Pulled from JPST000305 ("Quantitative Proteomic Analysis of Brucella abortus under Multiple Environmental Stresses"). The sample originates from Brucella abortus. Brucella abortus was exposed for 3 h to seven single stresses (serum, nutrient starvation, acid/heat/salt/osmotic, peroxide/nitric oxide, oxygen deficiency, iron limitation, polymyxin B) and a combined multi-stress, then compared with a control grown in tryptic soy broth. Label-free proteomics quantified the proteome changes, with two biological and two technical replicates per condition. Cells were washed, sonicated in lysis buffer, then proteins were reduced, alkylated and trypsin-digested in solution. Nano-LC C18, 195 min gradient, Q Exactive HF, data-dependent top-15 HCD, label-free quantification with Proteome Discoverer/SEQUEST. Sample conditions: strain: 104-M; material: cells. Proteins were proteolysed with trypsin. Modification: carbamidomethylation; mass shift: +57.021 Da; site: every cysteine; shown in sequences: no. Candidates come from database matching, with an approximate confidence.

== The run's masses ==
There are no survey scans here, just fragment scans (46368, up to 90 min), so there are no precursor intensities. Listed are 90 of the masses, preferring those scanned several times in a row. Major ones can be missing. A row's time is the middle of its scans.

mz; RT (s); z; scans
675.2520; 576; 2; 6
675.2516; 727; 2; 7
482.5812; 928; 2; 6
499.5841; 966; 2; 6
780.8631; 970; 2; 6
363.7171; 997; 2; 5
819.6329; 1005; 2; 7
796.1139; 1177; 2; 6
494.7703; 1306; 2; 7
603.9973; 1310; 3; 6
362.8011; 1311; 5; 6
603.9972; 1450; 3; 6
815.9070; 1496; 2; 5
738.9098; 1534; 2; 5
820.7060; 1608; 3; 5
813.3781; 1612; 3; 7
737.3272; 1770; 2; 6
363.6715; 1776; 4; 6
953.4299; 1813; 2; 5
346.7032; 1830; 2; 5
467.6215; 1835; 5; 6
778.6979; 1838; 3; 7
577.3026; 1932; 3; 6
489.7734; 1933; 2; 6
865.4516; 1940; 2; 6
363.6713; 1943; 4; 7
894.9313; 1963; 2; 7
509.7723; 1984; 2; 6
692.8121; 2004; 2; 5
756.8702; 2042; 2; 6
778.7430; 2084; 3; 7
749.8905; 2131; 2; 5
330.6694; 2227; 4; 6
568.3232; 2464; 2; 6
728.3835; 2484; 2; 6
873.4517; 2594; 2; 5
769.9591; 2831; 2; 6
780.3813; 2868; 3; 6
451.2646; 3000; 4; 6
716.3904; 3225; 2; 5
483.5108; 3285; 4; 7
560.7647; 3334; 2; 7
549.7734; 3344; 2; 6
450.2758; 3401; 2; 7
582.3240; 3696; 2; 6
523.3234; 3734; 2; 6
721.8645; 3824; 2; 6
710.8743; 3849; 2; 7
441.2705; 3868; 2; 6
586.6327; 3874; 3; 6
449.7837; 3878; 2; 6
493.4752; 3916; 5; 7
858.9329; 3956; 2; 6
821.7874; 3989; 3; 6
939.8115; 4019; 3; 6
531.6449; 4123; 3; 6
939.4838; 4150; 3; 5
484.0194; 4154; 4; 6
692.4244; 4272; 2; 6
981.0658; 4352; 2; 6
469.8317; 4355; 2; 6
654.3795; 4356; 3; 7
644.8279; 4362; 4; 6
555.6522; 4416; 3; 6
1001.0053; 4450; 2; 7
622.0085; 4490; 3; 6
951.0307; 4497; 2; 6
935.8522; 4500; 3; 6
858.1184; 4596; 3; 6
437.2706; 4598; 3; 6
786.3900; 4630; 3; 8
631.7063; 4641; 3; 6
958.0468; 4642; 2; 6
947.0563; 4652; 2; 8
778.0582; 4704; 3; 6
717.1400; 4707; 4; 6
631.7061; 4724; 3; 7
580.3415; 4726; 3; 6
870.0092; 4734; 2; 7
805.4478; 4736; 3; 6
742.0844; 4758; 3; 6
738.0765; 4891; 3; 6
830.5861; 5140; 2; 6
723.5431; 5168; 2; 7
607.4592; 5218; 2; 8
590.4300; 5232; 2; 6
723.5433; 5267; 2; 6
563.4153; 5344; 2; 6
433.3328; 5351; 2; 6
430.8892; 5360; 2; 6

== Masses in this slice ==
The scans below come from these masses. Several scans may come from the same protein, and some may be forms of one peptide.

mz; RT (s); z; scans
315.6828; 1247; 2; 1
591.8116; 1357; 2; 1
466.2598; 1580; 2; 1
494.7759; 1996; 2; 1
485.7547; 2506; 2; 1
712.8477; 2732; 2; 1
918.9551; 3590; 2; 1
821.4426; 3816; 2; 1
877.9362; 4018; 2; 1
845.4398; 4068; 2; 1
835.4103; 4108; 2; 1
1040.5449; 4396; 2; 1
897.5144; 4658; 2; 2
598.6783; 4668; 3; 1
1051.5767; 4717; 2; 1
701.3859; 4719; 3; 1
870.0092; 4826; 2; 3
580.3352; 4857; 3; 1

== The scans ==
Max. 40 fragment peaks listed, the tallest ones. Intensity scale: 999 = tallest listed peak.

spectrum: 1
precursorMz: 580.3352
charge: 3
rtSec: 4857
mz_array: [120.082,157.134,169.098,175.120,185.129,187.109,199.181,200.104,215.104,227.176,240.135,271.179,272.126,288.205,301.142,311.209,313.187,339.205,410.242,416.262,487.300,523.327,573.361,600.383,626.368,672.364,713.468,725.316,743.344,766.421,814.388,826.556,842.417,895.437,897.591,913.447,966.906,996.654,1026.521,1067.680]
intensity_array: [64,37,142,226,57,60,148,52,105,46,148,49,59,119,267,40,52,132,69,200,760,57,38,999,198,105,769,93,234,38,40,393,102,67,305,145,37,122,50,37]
Best match: VDGMTPAAVALLIAQIR [0.99]
Protein: tRNA uridine 5-carboxymethylaminomethyl modification enzyme MnmG (mnmG, Q57AJ7)
Fragment annotation:
| m/z | ion |
|---|---|
| 175.120 | y1 |
| 288.205 | y2 |
| 416.262 | y3 |
| 487.300 | y4 |
| 600.383 | y5 |
| 713.468 | y6 |
| 826.556 | y7 |
| 897.591 | y8 |
| 996.654 | y9 |
| 1067.680 | y10 |
| 215.104 | b2 |
| 272.126 | b3 |
| 743.344 | b8 |
| 842.417 | b9 |
| 913.447 | b10 |
| 1026.521 | b11 |
| 271.179 | y2-NH3 |
| 725.316 | b8-H2O |
| 895.437 | b10-H2O |
| 187.109 | a2 |
| 157.134 | internal-AL-CO |
| 169.098 | internal-PA |
| 185.129 | internal-AL |
| 199.181 | internal-LL-CO |
| 200.104 | internal-AQ |
| 227.176 | internal-LL |
| 240.135 | internal-PAA |
| 313.187 | internal-IAQ |
| 339.205 | internal-PAAV |
| 410.242 | internal-PAAVA |
| 523.327 | internal-PAAVAL |

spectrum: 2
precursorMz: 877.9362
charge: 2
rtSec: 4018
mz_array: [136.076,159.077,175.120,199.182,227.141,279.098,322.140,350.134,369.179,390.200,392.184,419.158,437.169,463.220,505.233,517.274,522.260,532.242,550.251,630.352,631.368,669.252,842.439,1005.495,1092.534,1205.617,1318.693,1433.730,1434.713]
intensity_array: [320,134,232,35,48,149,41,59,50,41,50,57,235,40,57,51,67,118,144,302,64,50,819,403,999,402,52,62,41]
Best match: SAYDLLSYPDINLDR [0.99]
Protein: tRNA uridine 5-carboxymethylaminomethyl modification enzyme MnmG (mnmG, Q57AJ7)
Fragment annotation:
| m/z | ion |
|---|---|
| 175.120 | y1 |
| 517.274 | y4 |
| 630.352 | y5 |
| 842.439 | y7 |
| 1005.495 | y8 |
| 1092.534 | y9 |
| 1205.617 | y10 |
| 1318.693 | y11 |
| 1433.730 | y12 |
| 159.077 | b2 |
| 322.140 | b3 |
| 437.169 | b4 |
| 550.251 | b5 |
| 419.158 | b4-H2O |
| 532.242 | b5-H2O |
| 522.260 | a5 |
| 279.098 | internal-YD |
| 350.134 | internal-AYD |
| 392.184 | internal-YDL |
| 463.220 | internal-AYDL |
| 136.076 | imm Y |

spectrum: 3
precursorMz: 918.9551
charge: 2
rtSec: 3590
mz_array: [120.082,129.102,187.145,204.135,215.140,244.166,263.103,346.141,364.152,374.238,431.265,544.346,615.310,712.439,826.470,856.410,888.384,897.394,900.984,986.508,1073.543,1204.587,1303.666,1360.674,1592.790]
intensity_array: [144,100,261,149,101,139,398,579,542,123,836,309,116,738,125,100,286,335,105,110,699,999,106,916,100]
Best match: FDTIGVMSCNPAIGGLGK [0.99]
Protein: tRNA uridine 5-carboxymethylaminomethyl modification enzyme MnmG (mnmG, Q57AJ7)
Fragment annotation:
| m/z | ion |
|---|---|
| 204.135 | y2 |
| 374.238 | y4 |
| 431.265 | y5 |
| 544.346 | y6 |
| 712.439 | y8 |
| 826.470 | y9 |
| 986.508 | y10 |
| 1073.543 | y11 |
| 1204.587 | y12 |
| 1303.666 | y13 |
| 1360.674 | y14 |
| 263.103 | b2 |
| 364.152 | b3 |
| 129.102 | y1-H2O |
| 346.141 | b3-H2O |
| 615.310 | b6-H2O |
| 187.145 | internal-TI-CO |
| 215.140 | internal-TI |
| 120.082 | imm F |

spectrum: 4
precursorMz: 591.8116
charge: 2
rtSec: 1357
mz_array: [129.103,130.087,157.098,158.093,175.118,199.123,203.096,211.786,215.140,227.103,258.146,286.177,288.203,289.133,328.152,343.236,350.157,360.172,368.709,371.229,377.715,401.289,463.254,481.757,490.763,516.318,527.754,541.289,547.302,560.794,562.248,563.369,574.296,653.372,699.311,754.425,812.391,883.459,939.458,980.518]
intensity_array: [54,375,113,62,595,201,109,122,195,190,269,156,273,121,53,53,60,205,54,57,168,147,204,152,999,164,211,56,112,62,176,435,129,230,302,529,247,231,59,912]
Best match: TTPETHDIIR [0.99]
Protein: tRNA uridine 5-carboxymethylaminomethyl modification enzyme MnmG (mnmG, Q57AJ7)
Fragment annotation:
| m/z | ion |
|---|---|
| 175.118 | y1 |
| 288.203 | y2 |
| 401.289 | y3 |
| 516.318 | y4 |
| 653.372 | y5 |
| 754.425 | y6 |
| 377.715 | y6++ |
| 883.459 | y7 |
| 980.518 | y8 |
| 490.763 | y8++ |
| 541.289 | y9++ |
| 158.093 | y1-NH3 |
| 368.709 | y6-H2O++ |
| 481.757 | y8-H2O++ |
| 227.103 | internal-PE |
| 328.152 | internal-TPE |

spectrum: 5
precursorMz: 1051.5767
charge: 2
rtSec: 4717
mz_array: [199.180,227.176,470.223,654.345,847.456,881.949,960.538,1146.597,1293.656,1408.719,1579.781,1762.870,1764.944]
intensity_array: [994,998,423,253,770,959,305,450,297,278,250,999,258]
Best match: LLIPSGLDFDAISGLSNELK [0.90]
Protein: tRNA uridine 5-carboxymethylaminomethyl modification enzyme MnmG (mnmG, Q57AJ7)
Fragment annotation:
| m/z | ion |
|---|---|
| 847.456 | y8 |
| 960.538 | y9 |
| 1146.597 | y11 |
| 1293.656 | y12 |
| 1408.719 | y13 |
| 1762.870 | y17 |
| 881.949 | y17++ |
| 227.176 | b2 |
| 199.180 | a2 |
| 470.223 | internal-PSGLD |

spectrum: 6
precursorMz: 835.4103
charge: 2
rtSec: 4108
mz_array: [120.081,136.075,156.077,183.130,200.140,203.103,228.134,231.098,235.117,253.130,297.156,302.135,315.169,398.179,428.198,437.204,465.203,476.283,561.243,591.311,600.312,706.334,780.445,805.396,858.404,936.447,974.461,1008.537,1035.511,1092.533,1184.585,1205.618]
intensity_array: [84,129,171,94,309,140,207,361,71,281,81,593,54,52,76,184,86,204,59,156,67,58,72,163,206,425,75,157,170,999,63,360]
Best match: TEAYIGVMVDDLTSR [0.99]
Protein: tRNA uridine 5-carboxymethylaminomethyl modification enzyme MnmG (mnmG, Q57AJ7)
Fragment annotation:
| m/z | ion |
|---|---|
| 476.283 | y4 |
| 591.311 | y5 |
| 706.334 | y6 |
| 805.396 | y7 |
| 936.447 | y8 |
| 1035.511 | y9 |
| 1092.533 | y10 |
| 1205.618 | y11 |
| 231.098 | b2 |
| 302.135 | b3 |
| 465.203 | b4 |
| 203.103 | a2 |
| 437.204 | a4 |
| 136.075 | imm Y |

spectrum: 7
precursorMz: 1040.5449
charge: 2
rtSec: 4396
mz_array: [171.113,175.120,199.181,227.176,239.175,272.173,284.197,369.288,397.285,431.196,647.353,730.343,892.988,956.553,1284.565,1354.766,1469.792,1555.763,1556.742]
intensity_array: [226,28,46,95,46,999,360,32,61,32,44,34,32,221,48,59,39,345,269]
Best match: AVLLQPGYAIEYDFIDPR [0.90]
Protein: tRNA uridine 5-carboxymethylaminomethyl modification enzyme MnmG (mnmG, Q57AJ7)
Fragment annotation:
| m/z | ion |
|---|---|
| 175.120 | y1 |
| 272.173 | y2 |
| 647.353 | y5 |
| 1555.763 | y13 |
| 171.113 | b2 |
| 284.197 | b3 |
| 397.285 | b4 |
| 369.288 | a4 |
| 199.181 | internal-LL-CO |
| 227.176 | internal-LL |

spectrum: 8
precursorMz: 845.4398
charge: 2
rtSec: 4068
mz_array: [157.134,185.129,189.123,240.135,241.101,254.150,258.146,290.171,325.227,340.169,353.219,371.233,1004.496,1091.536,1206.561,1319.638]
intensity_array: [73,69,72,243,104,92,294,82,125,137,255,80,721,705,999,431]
Best match: VGTLIDSPLNCLMTR [0.90]
Protein: ABC transporter, periplasmic substrate-binding protein (BruAb1_0208, Q57FG7)
Fragment annotation:
| m/z | ion |
|---|---|
| 1004.496 | y8 |
| 1091.536 | y9 |
| 1206.561 | y10 |
| 1319.638 | y11 |
| 258.146 | b3 |
| 371.233 | b4 |
| 240.135 | b3-H2O |
| 353.219 | b4-H2O |

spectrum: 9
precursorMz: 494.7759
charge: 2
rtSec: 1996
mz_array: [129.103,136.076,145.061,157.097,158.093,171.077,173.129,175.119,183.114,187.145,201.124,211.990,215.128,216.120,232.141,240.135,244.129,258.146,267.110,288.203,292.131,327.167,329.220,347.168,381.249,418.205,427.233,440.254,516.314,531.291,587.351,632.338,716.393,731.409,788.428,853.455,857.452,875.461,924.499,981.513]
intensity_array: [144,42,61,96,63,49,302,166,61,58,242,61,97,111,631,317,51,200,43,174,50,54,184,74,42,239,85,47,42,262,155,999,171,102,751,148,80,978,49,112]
Best match: ISGVTLADGR [0.99]
Protein: tRNA uridine 5-carboxymethylaminomethyl modification enzyme MnmG (mnmG, Q57AJ7)
Fragment annotation:
| m/z | ion |
|---|---|
| 175.119 | y1 |
| 232.141 | y2 |
| 347.168 | y3 |
| 418.205 | y4 |
| 531.291 | y5 |
| 632.338 | y6 |
| 731.409 | y7 |
| 788.428 | y8 |
| 875.461 | y9 |
| 201.124 | b2 |
| 258.146 | b3 |
| 158.093 | y1-NH3 |
| 857.452 | y9-H2O |
| 183.114 | b2-H2O |
| 240.135 | b3-H2O |
| 440.254 | b5-H2O |
| 173.129 | a2 |
| 129.103 | internal-GV-CO |
| 145.061 | internal-SG |
| 157.097 | internal-GV |
| 244.129 | internal-SGV |

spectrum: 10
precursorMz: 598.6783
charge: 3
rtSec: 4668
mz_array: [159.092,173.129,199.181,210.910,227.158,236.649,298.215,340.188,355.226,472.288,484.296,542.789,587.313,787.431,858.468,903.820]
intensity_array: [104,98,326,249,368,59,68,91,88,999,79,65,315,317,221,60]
Best match: LIAIWPELASIDPVTR [0.90]
Protein: tRNA uridine 5-carboxymethylaminomethyl modification enzyme MnmG (mnmG, Q57AJ7)
Fragment annotation:
| m/z | ion |
|---|---|
| 472.288 | y4 |
| 236.649 | y4++ |
| 587.313 | y5 |
| 787.431 | y7 |
| 858.468 | y8 |
| 298.215 | b3 |
| 199.181 | a2 |
| 340.188 | internal-PEL |
| 484.296 | internal-IAIW |
| 159.092 | imm W |

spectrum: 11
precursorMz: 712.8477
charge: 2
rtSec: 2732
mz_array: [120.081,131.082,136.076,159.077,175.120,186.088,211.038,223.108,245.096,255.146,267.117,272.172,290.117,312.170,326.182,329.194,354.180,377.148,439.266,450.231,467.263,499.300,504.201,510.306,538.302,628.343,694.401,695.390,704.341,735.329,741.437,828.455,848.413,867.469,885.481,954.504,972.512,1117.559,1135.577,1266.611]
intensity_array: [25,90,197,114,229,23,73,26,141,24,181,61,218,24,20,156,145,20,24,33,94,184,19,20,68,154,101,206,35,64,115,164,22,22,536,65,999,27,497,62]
Best match: SAMYSGSIEGIGPR [0.99]
Protein: tRNA uridine 5-carboxymethylaminomethyl modification enzyme MnmG (mnmG, Q57AJ7)
Fragment annotation:
| m/z | ion |
|---|---|
| 175.120 | y1 |
| 272.172 | y2 |
| 329.194 | y3 |
| 499.300 | y5 |
| 628.343 | y6 |
| 828.455 | y8 |
| 885.481 | y9 |
| 972.512 | y10 |
| 1135.577 | y11 |
| 1266.611 | y12 |
| 159.077 | b2 |
| 290.117 | b3 |
| 255.146 | y2-NH3 |
| 312.170 | y3-NH3 |
| 867.469 | y9-H2O |
| 954.504 | y10-H2O |
| 1117.559 | y11-H2O |
| 131.082 | a2 |
| 704.341 | precursor-NH3++ |
| 136.076 | imm Y |

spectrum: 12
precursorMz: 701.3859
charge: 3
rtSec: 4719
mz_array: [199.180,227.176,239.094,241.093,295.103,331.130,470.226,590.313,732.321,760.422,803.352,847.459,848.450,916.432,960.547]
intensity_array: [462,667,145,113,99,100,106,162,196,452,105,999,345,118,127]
Same neutral mass as scan 5, at another charge and at about the same time. The peaks in common include scan 5's b2, y8 and y9.
Best match: LLIPSGLDFDAISGLSNELK [0.90]
Protein: tRNA uridine 5-carboxymethylaminomethyl modification enzyme MnmG (mnmG, Q57AJ7)
Fragment annotation:
| m/z | ion |
|---|---|
| 590.313 | y5 |
| 760.422 | y7 |
| 847.459 | y8 |
| 960.547 | y9 |
| 227.176 | b2 |
| 199.180 | a2 |
| 470.226 | internal-PSGLD |

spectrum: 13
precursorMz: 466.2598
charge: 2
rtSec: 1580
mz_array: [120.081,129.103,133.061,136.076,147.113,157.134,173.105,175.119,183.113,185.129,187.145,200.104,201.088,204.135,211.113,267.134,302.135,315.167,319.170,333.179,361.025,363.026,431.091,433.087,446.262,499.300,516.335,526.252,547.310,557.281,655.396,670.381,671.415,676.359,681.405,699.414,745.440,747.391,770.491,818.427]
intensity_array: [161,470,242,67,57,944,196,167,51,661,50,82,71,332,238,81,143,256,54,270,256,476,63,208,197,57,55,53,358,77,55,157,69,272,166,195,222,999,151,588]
Best match: LAAETLEGK [0.99]
Protein: tRNA uridine 5-carboxymethylaminomethyl modification enzyme MnmG (mnmG, Q57AJ7)
Fragment annotation:
| m/z | ion |
|---|---|
| 147.113 | y1 |
| 204.135 | y2 |
| 333.179 | y3 |
| 446.262 | y4 |
| 547.310 | y5 |
| 676.359 | y6 |
| 747.391 | y7 |
| 818.427 | y8 |
| 185.129 | b2 |
| 129.103 | y1-H2O |
| 315.167 | y3-H2O |
| 157.134 | a2 |
| 201.088 | internal-AE |
| 302.135 | internal-AET |

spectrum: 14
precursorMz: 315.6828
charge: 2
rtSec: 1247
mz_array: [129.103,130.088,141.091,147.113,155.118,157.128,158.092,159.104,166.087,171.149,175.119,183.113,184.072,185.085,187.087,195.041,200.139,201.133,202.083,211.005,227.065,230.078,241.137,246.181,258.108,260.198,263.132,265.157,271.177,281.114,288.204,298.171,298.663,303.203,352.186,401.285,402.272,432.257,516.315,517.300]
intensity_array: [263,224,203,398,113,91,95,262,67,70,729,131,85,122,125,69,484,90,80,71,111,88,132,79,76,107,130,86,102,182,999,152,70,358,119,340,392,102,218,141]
Best match: no confident match

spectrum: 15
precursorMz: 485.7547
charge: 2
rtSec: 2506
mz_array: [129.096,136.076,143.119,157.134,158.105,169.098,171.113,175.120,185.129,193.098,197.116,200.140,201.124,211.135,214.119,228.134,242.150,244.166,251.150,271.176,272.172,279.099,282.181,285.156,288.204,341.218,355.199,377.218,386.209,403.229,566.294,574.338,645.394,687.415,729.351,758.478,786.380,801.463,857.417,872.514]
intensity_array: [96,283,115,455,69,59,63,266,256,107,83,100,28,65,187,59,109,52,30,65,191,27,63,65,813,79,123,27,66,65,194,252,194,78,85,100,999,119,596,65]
Best match: LAGYYDLR [0.99]
Protein: tRNA uridine 5-carboxymethylaminomethyl modification enzyme MnmG (mnmG, Q57AJ7)
Fragment annotation:
| m/z | ion |
|---|---|
| 175.120 | y1 |
| 288.204 | y2 |
| 403.229 | y3 |
| 566.294 | y4 |
| 729.351 | y5 |
| 786.380 | y6 |
| 857.417 | y7 |
| 185.129 | b2 |
| 242.150 | b3 |
| 271.176 | y2-NH3 |
| 157.134 | a2 |
| 279.099 | internal-YD |
| 136.076 | imm Y |

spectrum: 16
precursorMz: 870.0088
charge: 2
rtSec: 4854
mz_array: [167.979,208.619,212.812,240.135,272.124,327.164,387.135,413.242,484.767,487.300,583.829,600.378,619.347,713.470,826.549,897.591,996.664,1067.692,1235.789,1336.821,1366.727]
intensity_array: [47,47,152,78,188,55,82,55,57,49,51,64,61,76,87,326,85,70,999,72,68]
The same neutral mass as scan 1, at another charge and at about the same time. The peaks in common include that scan's b3, y4, y5, y6, y7, y8, y9 and y10.
Best match: VDGMTPAAVALLIAQIR [0.90]
Protein: tRNA uridine 5-carboxymethylaminomethyl modification enzyme MnmG (mnmG, Q57AJ7)
Fragment annotation:
| m/z | ion |
|---|---|
| 487.300 | y4 |
| 600.378 | y5 |
| 713.470 | y6 |
| 826.549 | y7 |
| 897.591 | y8 |
| 996.664 | y9 |
| 1067.692 | y10 |
| 1235.789 | y12 |
| 1336.821 | y13 |
| 272.124 | b3 |
| 240.135 | internal-PAA |

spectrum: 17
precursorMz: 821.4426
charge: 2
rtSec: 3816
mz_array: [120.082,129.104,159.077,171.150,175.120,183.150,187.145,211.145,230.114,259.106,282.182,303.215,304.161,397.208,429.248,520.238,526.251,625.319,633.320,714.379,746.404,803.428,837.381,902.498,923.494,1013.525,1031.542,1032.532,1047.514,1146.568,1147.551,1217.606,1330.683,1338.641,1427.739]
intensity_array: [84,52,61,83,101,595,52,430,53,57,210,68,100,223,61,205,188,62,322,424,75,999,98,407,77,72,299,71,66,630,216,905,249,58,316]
Best match: LTPLADEVGILSEER [0.99]
Protein: tRNA uridine 5-carboxymethylaminomethyl modification enzyme MnmG (mnmG, Q57AJ7)
Fragment annotation:
| m/z | ion |
|---|---|
| 175.120 | y1 |
| 304.161 | y2 |
| 520.238 | y4 |
| 633.320 | y5 |
| 746.404 | y6 |
| 803.428 | y7 |
| 902.498 | y8 |
| 1031.542 | y9 |
| 1146.568 | y10 |
| 1217.606 | y11 |
| 1330.683 | y12 |
| 1427.739 | y13 |
| 714.379 | y13++ |
| 1013.525 | y9-H2O |
| 187.145 | a2 |
| 183.150 | internal-PL-CO |
| 211.145 | internal-PL |
| 282.182 | internal-PLA |
| 397.208 | internal-PLAD |
| 526.251 | internal-PLADE |
| 625.319 | internal-PLADEV |

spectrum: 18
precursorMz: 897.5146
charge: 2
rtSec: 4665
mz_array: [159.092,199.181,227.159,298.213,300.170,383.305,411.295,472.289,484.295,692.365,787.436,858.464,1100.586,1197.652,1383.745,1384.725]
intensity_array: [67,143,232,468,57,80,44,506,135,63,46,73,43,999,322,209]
Same neutral mass as scan 10, in a different charge state and at about the same time. Recurring here: that scan's b3, y4, y7 and y8.
Best match: LIAIWPELASIDPVTR [0.90]
Protein: tRNA uridine 5-carboxymethylaminomethyl modification enzyme MnmG (mnmG, Q57AJ7)
Fragment annotation:
| m/z | ion |
|---|---|
| 472.289 | y4 |
| 787.436 | y7 |
| 858.464 | y8 |
| 1100.586 | y10 |
| 1197.652 | y11 |
| 1383.745 | y12 |
| 692.365 | y12++ |
| 298.213 | b3 |
| 411.295 | b4 |
| 199.181 | a2 |
| 300.170 | internal-IW |
| 484.295 | internal-IAIW |
| 159.092 | imm W |

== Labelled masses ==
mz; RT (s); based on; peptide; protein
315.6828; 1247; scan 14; unknown; -
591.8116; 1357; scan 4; TTPETHDIIR; mnmG
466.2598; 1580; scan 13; LAAETLEGK; mnmG
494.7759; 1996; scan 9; ISGVTLADGR; mnmG
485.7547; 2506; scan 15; LAGYYDLR; mnmG
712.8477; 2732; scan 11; SAMYSGSIEGIGPR; mnmG
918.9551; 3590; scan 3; FDTIGVMSCNPAIGGLGK; mnmG
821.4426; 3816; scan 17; LTPLADEVGILSEER; mnmG
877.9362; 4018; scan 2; SAYDLLSYPDINLDR; mnmG
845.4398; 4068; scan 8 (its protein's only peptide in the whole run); VGTLIDSPLNCLMTR; ABC transporter, periplasmic substrate-binding protein (Q57FG7) (rests on one peptide)
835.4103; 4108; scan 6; TEAYIGVMVDDLTSR; mnmG
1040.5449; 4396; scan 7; AVLLQPGYAIEYDFIDPR; mnmG
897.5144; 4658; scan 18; LIAIWPELASIDPVTR; mnmG
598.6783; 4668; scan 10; LIAIWPELASIDPVTR; mnmG
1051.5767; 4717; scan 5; LLIPSGLDFDAISGLSNELK; mnmG
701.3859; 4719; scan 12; LLIPSGLDFDAISGLSNELK; mnmG
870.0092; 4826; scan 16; VDGMTPAAVALLIAQIR; mnmG
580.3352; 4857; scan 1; VDGMTPAAVALLIAQIR; mnmG

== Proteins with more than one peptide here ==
- Scans 1, 2, 3, 4, 5, 6, 7, 9, 10, 11, 12, 13, 15, 16, 17 and 18: 13 peptides of tRNA uridine 5-carboxymethylaminomethyl modification enzyme MnmG (mnmG, Q57AJ7). These scans cover residues 41-58, 137-146, 248-257, 263-276, 335-352, 407-421, 449-463, 490-497, 506-536, 565-584, 601-617 and 625-633 of its 636 residues.